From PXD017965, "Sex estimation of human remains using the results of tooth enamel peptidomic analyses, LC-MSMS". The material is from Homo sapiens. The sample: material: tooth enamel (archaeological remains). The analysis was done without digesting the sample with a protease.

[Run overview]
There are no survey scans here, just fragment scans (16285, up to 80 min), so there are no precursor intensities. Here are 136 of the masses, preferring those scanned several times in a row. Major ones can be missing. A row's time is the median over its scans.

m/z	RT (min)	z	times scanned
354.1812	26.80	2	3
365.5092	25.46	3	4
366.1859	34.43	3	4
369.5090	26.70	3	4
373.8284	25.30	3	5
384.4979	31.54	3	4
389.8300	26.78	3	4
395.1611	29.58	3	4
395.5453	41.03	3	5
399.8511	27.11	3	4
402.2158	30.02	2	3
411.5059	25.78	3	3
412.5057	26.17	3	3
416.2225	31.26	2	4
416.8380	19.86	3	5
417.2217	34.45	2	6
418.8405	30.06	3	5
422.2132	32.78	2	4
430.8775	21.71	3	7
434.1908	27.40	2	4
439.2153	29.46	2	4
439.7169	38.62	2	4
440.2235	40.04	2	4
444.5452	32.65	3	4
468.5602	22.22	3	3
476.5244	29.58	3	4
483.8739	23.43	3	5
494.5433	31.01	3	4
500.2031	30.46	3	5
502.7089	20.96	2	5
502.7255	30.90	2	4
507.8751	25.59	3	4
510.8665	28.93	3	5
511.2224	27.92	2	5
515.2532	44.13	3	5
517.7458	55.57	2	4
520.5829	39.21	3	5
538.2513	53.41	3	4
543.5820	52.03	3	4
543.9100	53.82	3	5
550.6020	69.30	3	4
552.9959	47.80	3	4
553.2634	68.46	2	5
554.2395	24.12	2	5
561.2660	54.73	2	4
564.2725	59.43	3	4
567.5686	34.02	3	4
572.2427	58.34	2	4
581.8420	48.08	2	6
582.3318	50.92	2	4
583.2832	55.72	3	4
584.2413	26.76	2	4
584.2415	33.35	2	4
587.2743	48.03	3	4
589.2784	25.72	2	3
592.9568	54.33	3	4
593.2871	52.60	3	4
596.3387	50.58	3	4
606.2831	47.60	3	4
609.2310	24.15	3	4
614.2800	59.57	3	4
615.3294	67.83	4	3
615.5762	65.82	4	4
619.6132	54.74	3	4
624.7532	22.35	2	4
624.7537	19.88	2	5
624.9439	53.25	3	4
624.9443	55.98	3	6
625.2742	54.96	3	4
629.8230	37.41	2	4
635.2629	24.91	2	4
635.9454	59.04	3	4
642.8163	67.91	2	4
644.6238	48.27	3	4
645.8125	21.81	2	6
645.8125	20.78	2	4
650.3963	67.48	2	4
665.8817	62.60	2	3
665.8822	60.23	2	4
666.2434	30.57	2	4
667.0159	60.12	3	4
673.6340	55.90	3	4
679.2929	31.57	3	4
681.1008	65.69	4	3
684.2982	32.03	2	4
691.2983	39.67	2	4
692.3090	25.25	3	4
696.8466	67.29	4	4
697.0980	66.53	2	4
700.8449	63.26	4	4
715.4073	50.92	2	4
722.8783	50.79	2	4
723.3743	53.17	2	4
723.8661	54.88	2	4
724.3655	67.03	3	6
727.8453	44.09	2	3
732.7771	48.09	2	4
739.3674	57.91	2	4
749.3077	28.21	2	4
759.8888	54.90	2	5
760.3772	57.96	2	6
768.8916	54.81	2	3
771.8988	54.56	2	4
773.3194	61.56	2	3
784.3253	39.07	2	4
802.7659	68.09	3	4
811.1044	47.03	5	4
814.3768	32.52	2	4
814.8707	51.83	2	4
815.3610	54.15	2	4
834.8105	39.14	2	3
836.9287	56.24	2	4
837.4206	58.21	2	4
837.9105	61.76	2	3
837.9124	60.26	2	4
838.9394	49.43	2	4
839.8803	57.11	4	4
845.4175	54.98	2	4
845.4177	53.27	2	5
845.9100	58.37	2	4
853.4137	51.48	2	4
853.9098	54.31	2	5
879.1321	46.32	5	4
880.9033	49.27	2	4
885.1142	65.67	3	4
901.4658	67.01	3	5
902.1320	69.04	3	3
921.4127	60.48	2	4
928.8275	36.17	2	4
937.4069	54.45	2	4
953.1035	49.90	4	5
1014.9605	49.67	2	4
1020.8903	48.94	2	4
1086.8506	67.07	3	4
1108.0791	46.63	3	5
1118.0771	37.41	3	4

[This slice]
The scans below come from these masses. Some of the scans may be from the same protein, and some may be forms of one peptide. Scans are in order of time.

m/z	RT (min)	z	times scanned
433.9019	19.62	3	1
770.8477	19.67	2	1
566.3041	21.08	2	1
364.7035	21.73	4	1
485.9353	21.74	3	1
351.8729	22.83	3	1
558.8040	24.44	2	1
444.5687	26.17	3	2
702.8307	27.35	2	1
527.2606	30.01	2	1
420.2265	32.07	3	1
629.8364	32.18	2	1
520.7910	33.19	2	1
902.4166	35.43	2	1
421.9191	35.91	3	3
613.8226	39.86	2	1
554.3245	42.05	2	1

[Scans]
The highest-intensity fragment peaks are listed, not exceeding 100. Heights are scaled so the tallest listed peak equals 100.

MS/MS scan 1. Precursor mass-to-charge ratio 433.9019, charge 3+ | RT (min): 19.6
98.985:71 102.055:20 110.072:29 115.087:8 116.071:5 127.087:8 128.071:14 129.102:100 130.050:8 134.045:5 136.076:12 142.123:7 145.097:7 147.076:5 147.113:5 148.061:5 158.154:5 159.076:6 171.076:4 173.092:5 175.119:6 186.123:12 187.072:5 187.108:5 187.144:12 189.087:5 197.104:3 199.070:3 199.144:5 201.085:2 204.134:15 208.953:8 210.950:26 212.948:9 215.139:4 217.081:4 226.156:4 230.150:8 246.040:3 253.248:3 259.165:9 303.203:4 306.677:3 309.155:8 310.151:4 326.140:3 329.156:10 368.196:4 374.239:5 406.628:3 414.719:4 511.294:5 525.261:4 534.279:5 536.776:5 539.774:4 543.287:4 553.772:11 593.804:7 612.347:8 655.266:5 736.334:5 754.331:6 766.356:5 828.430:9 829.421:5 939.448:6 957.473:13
Candidates:
  ITKESETHAVGK, almost certain, 99%
From: Dentin sialophosphoprotein (DSPP, Q9NZW4)
Identified fragments:
102.06 → imm. E
110.07 → imm. H
129.10 → y1-H2O
147.11 → y1
186.12 → y2-H2O
187.11 → y2-NH3
187.14 → a2
204.13 → y2
215.14 → b2
303.20 → y3
306.68 → y6^2
310.15 → internal THA
374.24 → y4
414.72 → y8^2
511.29 → y5
534.28 → y10-H2O^2
539.77 → b10-H2O^2
543.29 → y10^2
593.80 → y11^2
612.35 → y6
828.43 → y8
939.45 → y9-H2O
957.47 → y9

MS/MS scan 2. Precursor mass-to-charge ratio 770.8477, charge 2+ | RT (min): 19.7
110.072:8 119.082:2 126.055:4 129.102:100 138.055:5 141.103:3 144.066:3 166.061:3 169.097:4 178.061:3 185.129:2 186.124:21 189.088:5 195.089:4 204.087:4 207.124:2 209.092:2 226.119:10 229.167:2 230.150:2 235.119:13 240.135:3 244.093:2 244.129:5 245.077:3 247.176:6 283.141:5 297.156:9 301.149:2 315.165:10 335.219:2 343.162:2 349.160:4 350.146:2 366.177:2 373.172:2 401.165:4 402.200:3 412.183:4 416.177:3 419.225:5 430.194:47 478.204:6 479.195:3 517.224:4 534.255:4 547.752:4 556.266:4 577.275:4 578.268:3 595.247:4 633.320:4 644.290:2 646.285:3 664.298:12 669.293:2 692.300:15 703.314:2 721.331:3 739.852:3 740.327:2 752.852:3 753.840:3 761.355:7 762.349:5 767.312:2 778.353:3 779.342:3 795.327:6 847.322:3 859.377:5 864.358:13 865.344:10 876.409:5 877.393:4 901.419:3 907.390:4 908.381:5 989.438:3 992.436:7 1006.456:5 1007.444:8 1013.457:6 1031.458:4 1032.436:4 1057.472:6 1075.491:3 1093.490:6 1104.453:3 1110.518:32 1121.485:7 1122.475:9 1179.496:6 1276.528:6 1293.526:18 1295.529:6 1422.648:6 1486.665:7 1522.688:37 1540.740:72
Candidates:
  GKEDPHNEVDGDKT, almost certain, 98%
From: Dentin sialophosphoprotein (DSPP, Q9NZW4)
Identified fragments:
110.07 → imm. H
169.10 → b2-NH3
186.12 → b2
230.15 → y2-H2O
297.16 → b3-H2O
301.15 → internal GDK
315.17 → b3
343.16 → internal NEV
349.16 → internal PHN
350.15 → internal DPH
373.17 → y7-H2O^2
401.17 → internal EVDG
402.20 → y4-H2O
412.18 → b4-H2O
416.18 → internal DGDK
430.19 → b4
478.20 → internal PHNE
517.22 → y5-H2O
577.28 → internal PHNEV
646.29 → b6-H2O
664.30 → b6
692.30 → internal PHNEVD
778.35 → b7
859.38 → y8-H2O
877.39 → y8
907.39 → b8
989.44 → b9-NH3
1006.46 → b9
1093.49 → y10-H2O
1104.45 → b10-NH3
1121.49 → b10
1293.53 → b12

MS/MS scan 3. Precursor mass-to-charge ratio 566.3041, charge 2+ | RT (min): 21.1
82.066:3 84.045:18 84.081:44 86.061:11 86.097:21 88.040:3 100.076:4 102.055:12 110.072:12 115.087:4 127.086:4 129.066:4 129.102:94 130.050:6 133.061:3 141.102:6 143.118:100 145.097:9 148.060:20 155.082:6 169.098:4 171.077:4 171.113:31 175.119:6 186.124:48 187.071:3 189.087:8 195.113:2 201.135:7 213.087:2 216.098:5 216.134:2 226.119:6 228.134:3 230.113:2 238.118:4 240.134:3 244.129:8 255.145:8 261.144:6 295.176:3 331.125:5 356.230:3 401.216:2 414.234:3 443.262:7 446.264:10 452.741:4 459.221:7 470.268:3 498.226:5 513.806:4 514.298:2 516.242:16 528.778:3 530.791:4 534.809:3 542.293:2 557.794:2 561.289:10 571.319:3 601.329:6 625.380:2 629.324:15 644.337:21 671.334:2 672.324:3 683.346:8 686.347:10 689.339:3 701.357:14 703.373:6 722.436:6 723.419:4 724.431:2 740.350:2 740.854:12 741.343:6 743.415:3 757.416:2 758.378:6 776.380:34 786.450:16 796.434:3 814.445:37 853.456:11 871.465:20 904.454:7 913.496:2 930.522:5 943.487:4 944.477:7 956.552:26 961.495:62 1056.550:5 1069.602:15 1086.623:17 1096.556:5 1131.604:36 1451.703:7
Candidates:
  AVGKSQDKGIE, almost certain, 99%
From: Dentin sialophosphoprotein (DSPP, Q9NZW4)
Identified fragments:
84.05 → imm. E-H2O
84.08 → imm. K-NH3
86.10 → imm. L/I
88.04 → imm. D
102.06 → imm. E
130.05 → y1-H2O
143.12 → a2
148.06 → y1
171.11 → b2
228.13 → b3
261.14 → y2
331.13 → internal SQD
356.23 → b4
401.22 → internal GKSQ
414.23 → internal DKGI
443.26 → b5
446.26 → y4
452.74 → y8^2
459.22 → internal KSQD
530.79 → y10^2
557.79 → precursor-NH3^2
561.29 → y5
571.32 → b6
671.33 → y6-H2O
672.32 → y6-NH3
686.35 → b7
776.38 → y7
786.45 → a8
796.43 → b8-H2O
814.45 → b8
853.46 → b9-H2O
871.47 → b9
943.49 → y9-H2O
944.48 → y9-NH3
961.50 → y9
1131.60 → precursor

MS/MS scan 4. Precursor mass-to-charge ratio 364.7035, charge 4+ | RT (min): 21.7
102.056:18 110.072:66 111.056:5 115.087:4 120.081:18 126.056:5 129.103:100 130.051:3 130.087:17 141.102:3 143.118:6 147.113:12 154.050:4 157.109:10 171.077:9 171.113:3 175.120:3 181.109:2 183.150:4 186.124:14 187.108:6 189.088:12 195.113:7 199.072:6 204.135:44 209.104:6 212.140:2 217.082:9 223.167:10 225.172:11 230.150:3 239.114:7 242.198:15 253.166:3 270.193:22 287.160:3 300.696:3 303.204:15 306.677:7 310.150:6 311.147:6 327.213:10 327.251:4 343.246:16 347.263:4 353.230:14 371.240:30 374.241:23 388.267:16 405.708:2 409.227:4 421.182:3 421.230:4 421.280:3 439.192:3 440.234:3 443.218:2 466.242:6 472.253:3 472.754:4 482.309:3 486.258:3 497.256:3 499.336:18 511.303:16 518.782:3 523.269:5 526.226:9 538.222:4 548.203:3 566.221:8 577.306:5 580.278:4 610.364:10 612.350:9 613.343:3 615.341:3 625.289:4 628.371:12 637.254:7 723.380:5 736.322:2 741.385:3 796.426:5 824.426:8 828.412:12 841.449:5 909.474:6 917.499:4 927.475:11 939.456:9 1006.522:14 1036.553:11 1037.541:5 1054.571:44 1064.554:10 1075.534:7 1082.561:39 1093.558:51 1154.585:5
Relative to scan 1, the neutral mass is about 156.10 Da heavier. The peaks in common include scan 1's y1, y2, y3, y4, y5, y6 and y6^2. Moved by the same mass: that scan's b2 to 371.24 (b3 here).
Candidates:
  RITKESETHAVGK, almost certain, 99%
From: Dentin sialophosphoprotein (DSPP, Q9NZW4)
Identified fragments:
102.06 → imm. E
110.07 → imm. H
129.10 → y1-H2O
130.09 → y1-NH3
143.12 → internal AV-CO
147.11 → y1
171.11 → internal AV
181.11 → internal HA-CO
186.12 → b3^2
187.11 → y2-NH3
189.09 → internal ES-CO
199.07 → internal ES-H2O
204.14 → y2
209.10 → internal HA
212.14 → internal TK-H2O
217.08 → internal ES
230.15 → internal TK
239.11 → internal TH
242.20 → a2
253.17 → b2-NH3
270.19 → b2
303.20 → y3
306.68 → y6^2
310.15 → internal THA
343.25 → a3
353.23 → b3-H2O
371.24 → b3
374.24 → y4
405.71 → y8-H2O^2
439.19 → internal ETHA
482.31 → b4-NH3
499.34 → b4
511.30 → y5
577.31 → b10^2
610.36 → b5-H2O
612.35 → y6
723.38 → y7-H2O
741.39 → y7
939.46 → y9-H2O
1054.57 → a9
1064.55 → b9-H2O
1082.56 → b9

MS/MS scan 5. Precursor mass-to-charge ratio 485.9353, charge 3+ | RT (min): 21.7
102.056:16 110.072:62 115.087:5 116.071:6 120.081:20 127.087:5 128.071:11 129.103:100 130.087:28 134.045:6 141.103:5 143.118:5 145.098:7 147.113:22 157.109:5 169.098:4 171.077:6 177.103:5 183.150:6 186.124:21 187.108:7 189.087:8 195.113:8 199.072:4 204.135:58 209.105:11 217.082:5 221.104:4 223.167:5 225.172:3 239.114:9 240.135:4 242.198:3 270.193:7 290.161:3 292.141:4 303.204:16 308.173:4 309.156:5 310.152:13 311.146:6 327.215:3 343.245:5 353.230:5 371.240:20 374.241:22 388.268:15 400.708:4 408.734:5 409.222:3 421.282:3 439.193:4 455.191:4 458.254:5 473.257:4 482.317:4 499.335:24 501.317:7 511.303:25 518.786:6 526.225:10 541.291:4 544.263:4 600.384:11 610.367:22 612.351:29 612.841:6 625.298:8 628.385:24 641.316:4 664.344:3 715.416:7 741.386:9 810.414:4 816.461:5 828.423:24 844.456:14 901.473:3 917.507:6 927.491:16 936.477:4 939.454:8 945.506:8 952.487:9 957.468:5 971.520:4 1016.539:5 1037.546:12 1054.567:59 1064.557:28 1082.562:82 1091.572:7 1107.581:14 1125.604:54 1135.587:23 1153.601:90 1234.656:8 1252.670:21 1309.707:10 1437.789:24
The same neutral mass as scan 4, at another charge and at about the same time. Shared peaks include scan 4's b9, y1, y2, y3, y4, y5, y6 and y7.
Candidates:
  RITKESETHAVGK, almost certain, 99%
From: Dentin sialophosphoprotein (DSPP, Q9NZW4)
Identified fragments:
102.06 → imm. E
110.07 → imm. H
127.09 → b2-NH3^2
129.10 → y1-H2O
130.09 → y1-NH3
147.11 → y1
186.12 → b3^2
187.11 → y2-NH3
189.09 → internal ES-CO
199.07 → internal ES-H2O
204.14 → y2
209.11 → internal HA
217.08 → internal ES
221.10 → internal TH-H2O
239.11 → internal TH
242.20 → a2
270.19 → b2
292.14 → internal THA-H2O
303.20 → y3
308.17 → internal HAV
310.15 → internal THA
343.25 → a3
353.23 → b3-H2O
371.24 → b3
374.24 → y4
409.22 → internal THAV
439.19 → internal ETHA
455.19 → internal SETH
473.26 → b8^2
499.34 → b4
511.30 → y5
600.38 → a5
610.37 → b5-H2O
612.35 → y6
628.39 → b5
715.42 → b6
741.39 → y7
810.41 → y8-H2O
816.46 → a7
828.42 → y8
844.46 → b7
917.51 → a8
927.49 → b8-H2O
939.45 → y9-H2O
945.51 → b8
957.47 → y9
1054.57 → a9
1064.56 → b9-H2O
1082.56 → b9
1125.60 → a10
1135.59 → b10-H2O
1153.60 → b10
1234.66 → b11-H2O
1252.67 → b11

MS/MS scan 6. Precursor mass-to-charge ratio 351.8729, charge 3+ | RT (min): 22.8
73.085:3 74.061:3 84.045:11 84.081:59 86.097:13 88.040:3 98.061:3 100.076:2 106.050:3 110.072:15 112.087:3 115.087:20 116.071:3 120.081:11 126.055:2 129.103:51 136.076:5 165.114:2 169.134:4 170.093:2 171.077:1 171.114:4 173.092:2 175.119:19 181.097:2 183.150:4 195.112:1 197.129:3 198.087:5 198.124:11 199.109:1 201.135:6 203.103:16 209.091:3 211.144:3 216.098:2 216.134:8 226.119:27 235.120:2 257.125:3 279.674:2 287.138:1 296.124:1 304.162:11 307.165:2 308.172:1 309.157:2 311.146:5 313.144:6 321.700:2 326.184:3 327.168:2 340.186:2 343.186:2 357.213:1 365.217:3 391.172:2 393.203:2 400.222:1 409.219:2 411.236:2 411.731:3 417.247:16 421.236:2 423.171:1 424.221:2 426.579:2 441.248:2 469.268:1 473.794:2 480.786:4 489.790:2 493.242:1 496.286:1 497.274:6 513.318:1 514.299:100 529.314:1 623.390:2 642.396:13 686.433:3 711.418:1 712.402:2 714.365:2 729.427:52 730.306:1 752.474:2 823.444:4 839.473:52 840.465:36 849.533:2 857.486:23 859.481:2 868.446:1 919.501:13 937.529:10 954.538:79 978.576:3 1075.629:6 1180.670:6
Candidates:
  VPQSKPLER, almost certain, 99%
From: Dentin sialophosphoprotein (DSPP, Q9NZW4)
Identified fragments:
84.05 → imm. E-H2O
84.08 → imm. K-NH3
86.10 → imm. L/I
112.09 → imm. R-NH3
169.13 → a2
175.12 → y1
183.15 → internal PL-CO
197.13 → b2
198.09 → internal QS-H2O
198.12 → internal PQ-CO
211.14 → internal PL
216.10 → internal QS
216.13 → internal SK
226.12 → internal PQ
287.14 → y2-NH3
304.16 → y2
321.70 → y5^2
340.19 → internal PLE
365.22 → y6^2
400.22 → y3-NH3
417.25 → y3
441.25 → internal PQSK
496.29 → y4-H2O
497.27 → y4-NH3
514.30 → y4
642.40 → y5
711.42 → y6-H2O
712.40 → y6-NH3
729.43 → y6
839.47 → y7-H2O
840.47 → y7-NH3
857.49 → y7
954.54 → y8

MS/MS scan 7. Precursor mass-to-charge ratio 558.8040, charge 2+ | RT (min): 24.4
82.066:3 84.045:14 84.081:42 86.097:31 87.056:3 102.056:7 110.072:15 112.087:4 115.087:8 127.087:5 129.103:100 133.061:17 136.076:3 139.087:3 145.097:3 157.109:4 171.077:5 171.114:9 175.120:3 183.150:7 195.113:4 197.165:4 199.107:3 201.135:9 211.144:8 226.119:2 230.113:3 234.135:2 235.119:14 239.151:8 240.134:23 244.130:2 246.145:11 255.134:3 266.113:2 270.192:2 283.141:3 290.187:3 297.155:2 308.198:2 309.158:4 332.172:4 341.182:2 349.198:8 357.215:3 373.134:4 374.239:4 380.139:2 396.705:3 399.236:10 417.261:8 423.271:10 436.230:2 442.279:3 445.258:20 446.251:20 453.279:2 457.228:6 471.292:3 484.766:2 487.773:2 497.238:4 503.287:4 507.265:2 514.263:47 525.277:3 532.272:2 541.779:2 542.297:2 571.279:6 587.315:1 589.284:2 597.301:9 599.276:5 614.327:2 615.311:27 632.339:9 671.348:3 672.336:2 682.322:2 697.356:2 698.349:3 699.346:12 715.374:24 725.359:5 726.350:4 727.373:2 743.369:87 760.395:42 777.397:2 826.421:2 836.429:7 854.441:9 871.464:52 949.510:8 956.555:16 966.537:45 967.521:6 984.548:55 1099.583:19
Candidates:
  RIEDTQKLN, almost certain, 99%
From: Dentin sialophosphoprotein (DSPP, Q9NZW4)
Identified fragments:
84.05 → imm. E-H2O
84.08 → imm. K-NH3
86.10 → imm. L/I
87.06 → imm. N
102.06 → imm. E
112.09 → imm. R-NH3
133.06 → y1
230.11 → internal TQ
246.15 → y2
270.19 → b2
357.22 → y3-NH3
374.24 → y3
399.24 → b3
471.29 → internal TQKL
497.24 → b4-NH3
514.26 → b4
587.32 → a5
597.30 → b5-H2O
615.31 → b5
715.37 → a6
725.36 → b6-H2O
743.37 → b6
854.44 → b7-NH3
871.46 → b7
956.56 → a8
966.54 → b8-H2O
967.52 → b8-NH3
984.55 → b8

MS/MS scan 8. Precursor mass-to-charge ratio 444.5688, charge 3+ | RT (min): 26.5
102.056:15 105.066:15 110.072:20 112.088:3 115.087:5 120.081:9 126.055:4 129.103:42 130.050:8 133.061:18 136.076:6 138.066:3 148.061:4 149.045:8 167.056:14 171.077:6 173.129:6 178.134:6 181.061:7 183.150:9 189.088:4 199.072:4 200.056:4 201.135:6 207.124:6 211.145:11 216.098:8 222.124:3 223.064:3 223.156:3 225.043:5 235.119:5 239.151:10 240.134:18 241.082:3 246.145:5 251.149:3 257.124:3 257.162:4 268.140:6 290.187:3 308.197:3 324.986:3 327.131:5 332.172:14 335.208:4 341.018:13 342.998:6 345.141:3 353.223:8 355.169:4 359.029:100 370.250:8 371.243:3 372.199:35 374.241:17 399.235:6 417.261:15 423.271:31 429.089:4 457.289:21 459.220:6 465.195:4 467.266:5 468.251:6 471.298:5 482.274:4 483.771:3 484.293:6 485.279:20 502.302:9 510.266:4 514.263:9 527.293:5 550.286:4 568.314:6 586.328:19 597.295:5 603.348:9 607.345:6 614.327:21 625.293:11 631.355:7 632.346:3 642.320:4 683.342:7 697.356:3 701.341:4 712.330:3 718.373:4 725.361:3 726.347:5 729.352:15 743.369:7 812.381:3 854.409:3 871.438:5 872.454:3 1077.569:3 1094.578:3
Relative to scan 7, this peptide measures about 215.09 Da heavier. Shared peaks include that scan's y1, y2 and y3. Moved by the same mass: scan 7's b2 to 485.28 (b4 here), b3 to 614.33 (b5 here), b4 to 729.35 (b6 here).
Candidates:
  SQRIEDTQKLN, almost certain, 99%
From: Dentin sialophosphoprotein (DSPP, Q9NZW4)
Identified fragments:
102.06 → imm. E
112.09 → imm. R-NH3
133.06 → y1
199.07 → b2-NH3
216.10 → b2
246.15 → y2
327.13 → internal DTQ-H2O
345.14 → internal DTQ
372.20 → b3
374.24 → y3
399.24 → internal RIE
457.29 → a4
485.28 → b4
502.30 → y4
514.26 → internal RIED
527.29 → internal QRIE
550.29 → y9-NH3^2
586.33 → a5
597.30 → b5-NH3
603.35 → y5
614.33 → b5
701.34 → y6-NH3
712.33 → b6-NH3
718.37 → y6
729.35 → b6

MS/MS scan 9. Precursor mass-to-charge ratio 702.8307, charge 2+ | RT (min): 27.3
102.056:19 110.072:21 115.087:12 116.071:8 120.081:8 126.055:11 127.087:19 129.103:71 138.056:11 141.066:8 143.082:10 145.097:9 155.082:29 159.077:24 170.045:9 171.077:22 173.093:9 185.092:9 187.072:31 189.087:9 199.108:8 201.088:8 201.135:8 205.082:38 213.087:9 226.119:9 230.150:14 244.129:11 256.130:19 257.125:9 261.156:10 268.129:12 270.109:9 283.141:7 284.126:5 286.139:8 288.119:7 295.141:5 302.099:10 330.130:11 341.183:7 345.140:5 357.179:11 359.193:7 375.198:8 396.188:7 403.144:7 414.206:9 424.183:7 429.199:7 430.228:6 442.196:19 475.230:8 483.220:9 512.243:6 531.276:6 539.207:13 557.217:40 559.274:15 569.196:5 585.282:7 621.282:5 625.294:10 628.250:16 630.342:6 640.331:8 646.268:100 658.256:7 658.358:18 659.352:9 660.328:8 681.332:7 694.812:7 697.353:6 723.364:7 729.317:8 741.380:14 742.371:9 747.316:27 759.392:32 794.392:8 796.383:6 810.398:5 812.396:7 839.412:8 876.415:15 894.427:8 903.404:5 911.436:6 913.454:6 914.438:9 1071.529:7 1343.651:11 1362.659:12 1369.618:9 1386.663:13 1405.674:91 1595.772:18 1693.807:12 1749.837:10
Candidates:
  TKEAEVTPGTGEDA, almost certain, 99%
From: Dentin sialophosphoprotein (DSPP, Q9NZW4)
Identified fragments:
102.06 → imm. E
187.07 → y2-H2O
205.08 → y2
230.15 → b2
256.13 → internal TPG
270.11 → internal TGE-H2O
288.12 → internal TGE
302.10 → internal GED
330.13 → internal EAE
341.18 → b3-H2O
345.14 → internal GTGE
357.18 → internal TPGT
359.19 → b3
403.14 → internal TGED
429.20 → internal EAEV
430.23 → b4
442.20 → internal PGTGE
531.28 → a5
557.22 → internal PGTGED
559.27 → b5
628.25 → y7-H2O
640.33 → b6-H2O
646.27 → y7
741.38 → b7-H2O
742.37 → b7-NH3
747.32 → y8
759.39 → b7
839.41 → b8-NH3
913.45 → b9
1071.53 → b11

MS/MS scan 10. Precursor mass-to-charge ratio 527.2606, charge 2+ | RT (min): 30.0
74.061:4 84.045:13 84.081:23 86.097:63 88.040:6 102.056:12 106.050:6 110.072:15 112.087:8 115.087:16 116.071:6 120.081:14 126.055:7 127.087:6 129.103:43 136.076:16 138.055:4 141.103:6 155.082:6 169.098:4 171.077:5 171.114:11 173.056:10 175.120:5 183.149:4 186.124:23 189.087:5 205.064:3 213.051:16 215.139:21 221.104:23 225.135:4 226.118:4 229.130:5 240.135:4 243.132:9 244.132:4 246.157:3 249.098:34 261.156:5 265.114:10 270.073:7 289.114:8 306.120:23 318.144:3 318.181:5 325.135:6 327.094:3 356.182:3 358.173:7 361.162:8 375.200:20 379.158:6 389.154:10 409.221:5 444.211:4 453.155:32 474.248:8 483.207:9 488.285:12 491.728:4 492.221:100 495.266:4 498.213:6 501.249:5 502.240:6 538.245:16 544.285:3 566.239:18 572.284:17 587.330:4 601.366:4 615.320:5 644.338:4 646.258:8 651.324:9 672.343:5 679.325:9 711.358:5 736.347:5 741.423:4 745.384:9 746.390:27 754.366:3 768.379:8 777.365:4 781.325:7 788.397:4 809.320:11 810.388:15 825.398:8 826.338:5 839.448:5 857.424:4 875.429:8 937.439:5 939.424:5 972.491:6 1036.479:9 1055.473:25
Candidates:
  (-17.03)-QHGM(+15.99)ILGKGN, almost certain, 99%
From: Dentin sialophosphoprotein (DSPP, Q9NZW4)
Identified fragments:
84.05 → a1
84.08 → imm. K-NH3
86.10 → imm. L/I
110.07 → imm. H
173.06 → y2-NH3
221.10 → a2
249.10 → b2
306.12 → b3
318.18 → y3
358.17 → y4-NH3
375.20 → y4
389.15 → b4-CH4SO
453.16 → b4
488.29 → y5
495.27 → precursor-CH4SO^2
502.24 → b5-CH4SO
538.25 → a5
566.24 → b5
601.37 → y6
672.34 → b7-CH4SO
679.33 → b6
736.35 → b7
741.42 → y8-CH4SO
788.40 → y8-NH3

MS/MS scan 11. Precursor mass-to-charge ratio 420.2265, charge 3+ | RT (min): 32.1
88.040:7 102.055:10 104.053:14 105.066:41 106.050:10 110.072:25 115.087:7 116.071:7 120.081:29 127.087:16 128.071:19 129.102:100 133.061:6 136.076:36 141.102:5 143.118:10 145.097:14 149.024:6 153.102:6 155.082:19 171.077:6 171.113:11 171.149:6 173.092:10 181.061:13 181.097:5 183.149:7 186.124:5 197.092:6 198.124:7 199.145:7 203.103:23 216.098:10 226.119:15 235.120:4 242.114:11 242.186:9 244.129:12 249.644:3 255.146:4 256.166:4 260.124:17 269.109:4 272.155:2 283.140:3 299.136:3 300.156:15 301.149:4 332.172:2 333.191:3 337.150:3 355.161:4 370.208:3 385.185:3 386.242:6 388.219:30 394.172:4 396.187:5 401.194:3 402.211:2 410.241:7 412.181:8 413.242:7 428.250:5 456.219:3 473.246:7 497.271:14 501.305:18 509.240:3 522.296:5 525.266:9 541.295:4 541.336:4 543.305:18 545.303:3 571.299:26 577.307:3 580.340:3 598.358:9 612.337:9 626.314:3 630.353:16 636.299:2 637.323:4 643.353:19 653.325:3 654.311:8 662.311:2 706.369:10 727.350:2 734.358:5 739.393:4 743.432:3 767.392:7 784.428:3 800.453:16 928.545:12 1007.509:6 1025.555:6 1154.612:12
Candidates:
  SQDKGIEIKGPS, almost certain, 99%
From: Dentin sialophosphoprotein (DSPP, Q9NZW4)
Identified fragments:
88.04 → y1-H2O
102.06 → imm. E
106.05 → y1
203.10 → y2
216.10 → b2
242.11 → y3-H2O
260.12 → y3
300.16 → internal GIE
301.15 → internal DKG
370.21 → y4-H2O
388.22 → y4
413.24 → internal GIEI
428.25 → internal KGIE
501.31 → y5
522.30 → y10^2
577.31 → b11^2
612.34 → y6-H2O
630.35 → y6
743.43 → y7
800.45 → y8
928.55 → y9
1025.56 → y10-H2O
1154.61 → y11-NH3

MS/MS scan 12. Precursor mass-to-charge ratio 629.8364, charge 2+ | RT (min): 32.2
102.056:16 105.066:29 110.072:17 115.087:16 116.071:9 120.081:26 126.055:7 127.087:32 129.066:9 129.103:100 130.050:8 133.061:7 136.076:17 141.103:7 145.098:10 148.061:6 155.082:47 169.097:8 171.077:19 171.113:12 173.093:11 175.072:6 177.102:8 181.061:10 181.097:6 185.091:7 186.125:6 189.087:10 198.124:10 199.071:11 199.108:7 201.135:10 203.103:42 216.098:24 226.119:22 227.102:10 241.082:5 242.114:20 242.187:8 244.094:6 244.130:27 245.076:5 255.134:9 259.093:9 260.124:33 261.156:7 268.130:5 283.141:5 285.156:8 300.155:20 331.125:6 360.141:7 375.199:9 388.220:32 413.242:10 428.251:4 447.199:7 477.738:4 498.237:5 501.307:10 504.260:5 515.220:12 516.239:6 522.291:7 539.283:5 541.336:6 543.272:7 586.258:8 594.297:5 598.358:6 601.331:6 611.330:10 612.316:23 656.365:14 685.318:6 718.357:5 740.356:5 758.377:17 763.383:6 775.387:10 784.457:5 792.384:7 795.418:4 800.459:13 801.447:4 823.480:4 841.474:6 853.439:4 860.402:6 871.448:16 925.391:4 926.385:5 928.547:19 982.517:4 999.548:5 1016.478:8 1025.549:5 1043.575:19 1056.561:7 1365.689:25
Same neutral mass as scan 11, in a different charge state and at about the same time. The peaks in common include scan 11's b2, y2, y3, y4, y5, y8, y9 and y10^2.
Candidates:
  SQDKGIEIKGPS, almost certain, 99%
From: Dentin sialophosphoprotein (DSPP, Q9NZW4)
Identified fragments:
102.06 → imm. E
185.09 → y2-H2O
199.07 → b2-NH3
203.10 → y2
216.10 → b2
242.11 → y3-H2O
260.12 → y3
300.16 → internal GIE
331.13 → b3
388.22 → y4
413.24 → internal GIEI
428.25 → internal KGIE
501.31 → y5
516.24 → b5
522.29 → y10^2
740.36 → b7-H2O
800.46 → y8
853.44 → b8-H2O
871.45 → b8
928.55 → y9
982.52 → b9-NH3
999.55 → b9
1043.58 → y10
1056.56 → b10

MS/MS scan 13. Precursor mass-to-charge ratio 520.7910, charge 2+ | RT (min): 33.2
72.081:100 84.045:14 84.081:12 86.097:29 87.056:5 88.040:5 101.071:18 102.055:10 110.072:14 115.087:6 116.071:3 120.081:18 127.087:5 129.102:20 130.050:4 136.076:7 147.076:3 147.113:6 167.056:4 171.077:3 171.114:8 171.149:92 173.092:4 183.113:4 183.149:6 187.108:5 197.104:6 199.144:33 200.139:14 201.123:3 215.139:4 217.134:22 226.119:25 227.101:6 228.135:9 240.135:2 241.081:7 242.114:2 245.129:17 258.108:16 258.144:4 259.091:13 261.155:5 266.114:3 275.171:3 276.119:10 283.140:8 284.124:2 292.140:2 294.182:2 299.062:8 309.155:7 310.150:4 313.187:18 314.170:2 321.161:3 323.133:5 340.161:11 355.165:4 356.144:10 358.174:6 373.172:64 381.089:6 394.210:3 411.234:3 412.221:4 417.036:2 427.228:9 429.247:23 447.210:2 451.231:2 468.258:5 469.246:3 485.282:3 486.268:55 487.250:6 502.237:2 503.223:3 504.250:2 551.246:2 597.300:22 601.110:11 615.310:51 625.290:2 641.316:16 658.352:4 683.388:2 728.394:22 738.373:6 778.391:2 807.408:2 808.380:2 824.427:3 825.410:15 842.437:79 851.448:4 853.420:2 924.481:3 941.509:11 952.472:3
Candidates:
  VVNIEGPGQK, almost certain, 99%
From: Dentin sialophosphoprotein (DSPP, Q9NZW4)
Identified fragments:
72.08 → imm. V
84.05 → imm. E-H2O
84.08 → imm. K-NH3
86.10 → imm. L/I
87.06 → imm. N
101.07 → imm. Q
102.06 → imm. E
129.10 → y1-H2O
147.11 → y1
171.15 → a2
199.14 → b2
200.14 → internal NI-CO
228.14 → internal NI
258.14 → y2-NH3
266.11 → internal EGP-H2O
275.17 → y2
283.14 → internal PGQ
284.12 → internal EGP
313.19 → b3
340.16 → internal GPGQ
411.23 → y4-H2O
412.22 → y4-NH3
429.25 → y4
469.25 → y5-NH3
486.27 → y5
597.30 → y6-H2O
615.31 → y6
728.39 → y7
824.43 → y8-H2O
825.41 → y8-NH3
842.44 → y8
924.48 → y9-NH3
941.51 → y9

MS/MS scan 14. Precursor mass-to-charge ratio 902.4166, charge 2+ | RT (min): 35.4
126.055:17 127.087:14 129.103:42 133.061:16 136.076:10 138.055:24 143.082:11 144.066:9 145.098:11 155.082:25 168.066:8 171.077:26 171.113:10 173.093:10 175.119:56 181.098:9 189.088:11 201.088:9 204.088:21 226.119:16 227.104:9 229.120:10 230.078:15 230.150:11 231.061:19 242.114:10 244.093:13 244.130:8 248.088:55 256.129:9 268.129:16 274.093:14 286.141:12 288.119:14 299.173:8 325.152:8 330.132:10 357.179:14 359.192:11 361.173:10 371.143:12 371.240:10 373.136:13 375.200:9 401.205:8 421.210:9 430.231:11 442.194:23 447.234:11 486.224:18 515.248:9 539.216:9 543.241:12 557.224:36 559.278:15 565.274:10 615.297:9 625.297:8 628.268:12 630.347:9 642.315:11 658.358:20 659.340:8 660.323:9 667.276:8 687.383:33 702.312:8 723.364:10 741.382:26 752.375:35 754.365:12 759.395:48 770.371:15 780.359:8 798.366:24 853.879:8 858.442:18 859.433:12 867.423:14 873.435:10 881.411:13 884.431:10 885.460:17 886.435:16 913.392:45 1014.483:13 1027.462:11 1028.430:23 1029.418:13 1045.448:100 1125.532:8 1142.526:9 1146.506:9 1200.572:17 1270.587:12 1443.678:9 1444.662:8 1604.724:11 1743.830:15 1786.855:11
Compared with scan 9, the neutral mass is about 399.17 Da heavier. Recurring here: scan 9's b2, b3, b4, b5 and b7. Shifted by that mass: scan 9's y7 to 1045.45 (y11 here), y8 to 1146.51 (y12 here).
Candidates:
  TKEAEVTPGTGEDAGLDN, almost certain, 99%
From: Dentin sialophosphoprotein (DSPP, Q9NZW4)
Identified fragments:
133.06 → y1
230.08 → y2-H2O
230.15 → b2
231.06 → y2-NH3
244.09 → internal DAG
248.09 → y2
256.13 → internal TPG
286.14 → internal GLD
288.12 → internal TGE
330.13 → internal EAE
357.18 → internal TPGT
359.19 → b3
361.17 → y3
373.14 → internal GEDA
401.21 → internal AEVT
430.23 → b4
442.19 → internal PGTGE
557.22 → internal PGTGED
559.28 → b5
741.38 → b7-H2O
759.40 → b7
770.37 → b16-NH3^2
1028.43 → y11-NH3
1045.45 → y11
1146.51 → y12
1200.57 → b12
1443.68 → b15

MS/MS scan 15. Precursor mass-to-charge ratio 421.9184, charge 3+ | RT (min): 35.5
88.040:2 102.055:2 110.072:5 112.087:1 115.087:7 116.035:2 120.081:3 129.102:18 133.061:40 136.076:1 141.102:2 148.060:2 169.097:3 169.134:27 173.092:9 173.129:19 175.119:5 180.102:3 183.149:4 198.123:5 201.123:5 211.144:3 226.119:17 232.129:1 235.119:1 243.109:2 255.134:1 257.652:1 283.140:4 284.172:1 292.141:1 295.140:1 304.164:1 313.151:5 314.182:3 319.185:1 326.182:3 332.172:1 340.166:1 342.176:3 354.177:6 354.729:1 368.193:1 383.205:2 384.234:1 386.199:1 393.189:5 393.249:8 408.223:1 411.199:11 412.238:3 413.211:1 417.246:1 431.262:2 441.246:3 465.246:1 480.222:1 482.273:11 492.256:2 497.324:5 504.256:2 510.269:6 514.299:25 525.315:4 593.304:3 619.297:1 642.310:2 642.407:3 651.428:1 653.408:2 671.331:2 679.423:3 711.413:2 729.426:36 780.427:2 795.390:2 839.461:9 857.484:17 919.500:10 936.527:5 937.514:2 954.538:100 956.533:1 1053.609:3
Compared with scan 6, the neutral mass is about 210.14 Da heavier. The peaks in common include scan 6's y1, y2, y3, y4, y6, y7 and y8.
Candidates:
  IPVPQSKPLER, almost certain, 99%
From: Dentin sialophosphoprotein (DSPP, Q9NZW4)
Identified fragments:
102.06 → imm. E
112.09 → imm. R-NH3
175.12 → y1
183.15 → a2
198.12 → internal PQ-CO
211.14 → b2
226.12 → internal PQ
257.65 → y4^2
295.14 → internal PQS-H2O
304.16 → y2
313.15 → internal PQS
417.25 → y3
441.25 → internal PQSK
514.30 → y4
711.41 → y6-H2O
729.43 → y6
857.48 → y7
936.53 → y8-H2O
937.51 → y8-NH3
954.54 → y8
1053.61 → y9

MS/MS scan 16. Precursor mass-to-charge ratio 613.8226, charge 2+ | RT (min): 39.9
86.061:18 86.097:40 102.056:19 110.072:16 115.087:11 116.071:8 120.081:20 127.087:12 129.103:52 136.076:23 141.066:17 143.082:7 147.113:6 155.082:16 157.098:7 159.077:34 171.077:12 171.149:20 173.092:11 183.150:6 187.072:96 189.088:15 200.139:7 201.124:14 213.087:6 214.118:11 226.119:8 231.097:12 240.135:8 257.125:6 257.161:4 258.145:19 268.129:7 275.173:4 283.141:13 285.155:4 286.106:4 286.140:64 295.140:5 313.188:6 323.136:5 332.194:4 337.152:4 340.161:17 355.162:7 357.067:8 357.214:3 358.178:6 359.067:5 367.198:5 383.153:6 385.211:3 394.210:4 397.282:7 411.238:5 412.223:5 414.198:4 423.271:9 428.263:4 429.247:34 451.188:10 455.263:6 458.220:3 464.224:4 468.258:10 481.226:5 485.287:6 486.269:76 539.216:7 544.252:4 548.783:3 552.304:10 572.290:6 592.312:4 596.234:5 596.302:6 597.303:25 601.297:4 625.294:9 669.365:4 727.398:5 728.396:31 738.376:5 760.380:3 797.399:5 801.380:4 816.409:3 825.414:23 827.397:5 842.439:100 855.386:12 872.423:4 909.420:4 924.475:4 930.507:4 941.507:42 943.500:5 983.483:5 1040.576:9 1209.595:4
Compared with scan 13, this peptide measures about 186.06 Da heavier. Recurring here: that scan's y1, y2, y4, y5, y7, y8 and y9. Shifted by that mass: that scan's b2 to 385.21 (b4 here).
Candidates:
  GEVVNIEGPGQK, almost certain, 99%
From: Dentin sialophosphoprotein (DSPP, Q9NZW4)
Identified fragments:
86.10 → imm. L/I
102.06 → imm. E
127.09 → internal GP-CO
129.10 → y1-H2O
147.11 → y1
155.08 → internal GP
159.08 → a2
187.07 → b2
214.12 → internal VN
257.16 → y2-H2O
258.15 → a3
268.13 → b3-H2O
275.17 → y2
283.14 → internal PGQ
286.14 → b3
313.19 → internal VVN
332.19 → y3
340.16 → internal GPGQ
357.21 → a4
367.20 → b4-H2O
385.21 → b4
411.24 → y4-H2O
412.22 → y4-NH3
414.20 → internal NIEG
429.25 → y4
486.27 → y5
597.30 → y6-H2O
728.40 → y7
825.41 → y8-NH3
842.44 → y8
924.48 → y9-NH3
941.51 → y9
1040.58 → y10

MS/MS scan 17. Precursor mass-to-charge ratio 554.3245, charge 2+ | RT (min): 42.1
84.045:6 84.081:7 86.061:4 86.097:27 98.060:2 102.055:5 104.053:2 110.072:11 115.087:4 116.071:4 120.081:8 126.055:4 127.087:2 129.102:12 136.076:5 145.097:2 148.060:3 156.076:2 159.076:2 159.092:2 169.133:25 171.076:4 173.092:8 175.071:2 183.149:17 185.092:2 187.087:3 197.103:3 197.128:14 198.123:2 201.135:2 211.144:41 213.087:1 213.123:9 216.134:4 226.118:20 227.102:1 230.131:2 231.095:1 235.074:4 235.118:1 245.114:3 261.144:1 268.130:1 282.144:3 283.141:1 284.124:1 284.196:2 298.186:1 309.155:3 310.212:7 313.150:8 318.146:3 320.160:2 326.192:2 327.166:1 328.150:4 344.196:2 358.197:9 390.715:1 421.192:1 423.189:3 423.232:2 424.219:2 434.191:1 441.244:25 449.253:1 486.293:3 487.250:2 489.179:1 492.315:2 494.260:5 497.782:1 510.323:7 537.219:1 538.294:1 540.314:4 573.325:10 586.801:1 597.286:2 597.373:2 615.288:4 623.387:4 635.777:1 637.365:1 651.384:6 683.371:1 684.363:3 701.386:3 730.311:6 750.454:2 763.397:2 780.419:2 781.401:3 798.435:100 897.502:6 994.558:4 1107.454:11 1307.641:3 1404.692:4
Compared with scan 15, this peptide measures about 156.10 Da lighter. Recurring here: scan 15's b2. Moved by the same mass: scan 15's y2 to 148.06 (y1 here), y3 to 261.14 (y2 here), y4 to 358.20 (y3 here), y6 to 573.33 (y5 here), y7 to 701.39 (y6 here).
Candidates:
  IPVPQSKPLE, almost certain, 99%
From: Dentin sialophosphoprotein (DSPP, Q9NZW4)
Identified fragments:
84.05 → imm. E-H2O
84.08 → imm. K-NH3
86.10 → imm. L/I
102.06 → imm. E
148.06 → y1
169.13 → internal PV-CO
183.15 → a2
197.13 → internal PV
198.12 → internal PQ-CO
211.14 → b2
216.13 → internal SK
226.12 → internal PQ
261.14 → y2
310.21 → b3
313.15 → internal PQS
358.20 → y3
390.72 → y7-H2O^2
441.24 → internal PQSK
449.25 → y8^2
486.29 → y4
497.78 → y9^2
538.29 → internal PQSKP
573.33 → y5
637.37 → internal PVPQSK
651.38 → internal PQSKPL
683.37 → y6-H2O
684.36 → y6-NH3
701.39 → y6
750.45 → b7
780.42 → y7-H2O
781.40 → y7-NH3
798.44 → y7
897.50 → y8
994.56 → y9

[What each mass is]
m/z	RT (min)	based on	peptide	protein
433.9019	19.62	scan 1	ITKESETHAVGK	DSPP
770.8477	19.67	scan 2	GKEDPHNEVDGDKT	DSPP
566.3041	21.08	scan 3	AVGKSQDKGIE	DSPP
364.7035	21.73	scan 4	RITKESETHAVGK	DSPP
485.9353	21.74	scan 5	RITKESETHAVGK	DSPP
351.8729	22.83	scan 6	VPQSKPLER	DSPP
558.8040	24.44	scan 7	RIEDTQKLN	DSPP
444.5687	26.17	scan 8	SQRIEDTQKLN	DSPP
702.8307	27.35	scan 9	TKEAEVTPGTGEDA	DSPP
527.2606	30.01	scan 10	(-17.03)-QHGM(+15.99)ILGKGN	DSPP
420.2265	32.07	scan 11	SQDKGIEIKGPS	DSPP
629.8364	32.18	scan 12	SQDKGIEIKGPS	DSPP
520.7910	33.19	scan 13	VVNIEGPGQK	DSPP
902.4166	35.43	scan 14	TKEAEVTPGTGEDAGLDN	DSPP
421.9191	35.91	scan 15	IPVPQSKPLER	DSPP
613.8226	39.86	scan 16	GEVVNIEGPGQK	DSPP
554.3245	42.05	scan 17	IPVPQSKPLE	DSPP

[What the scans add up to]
- Scans 1, 2, 3, 4, 5, 6, 7, 8, 9, 10, 11, 12, 13, 14, 15, 16 and 17: 15 peptides of Dentin sialophosphoprotein (DSPP, Q9NZW4). These scans cover residues 16-26, 224-241, 309-322, 338-348, 358-382, 404-413 and 418-429 of its 1301 residues.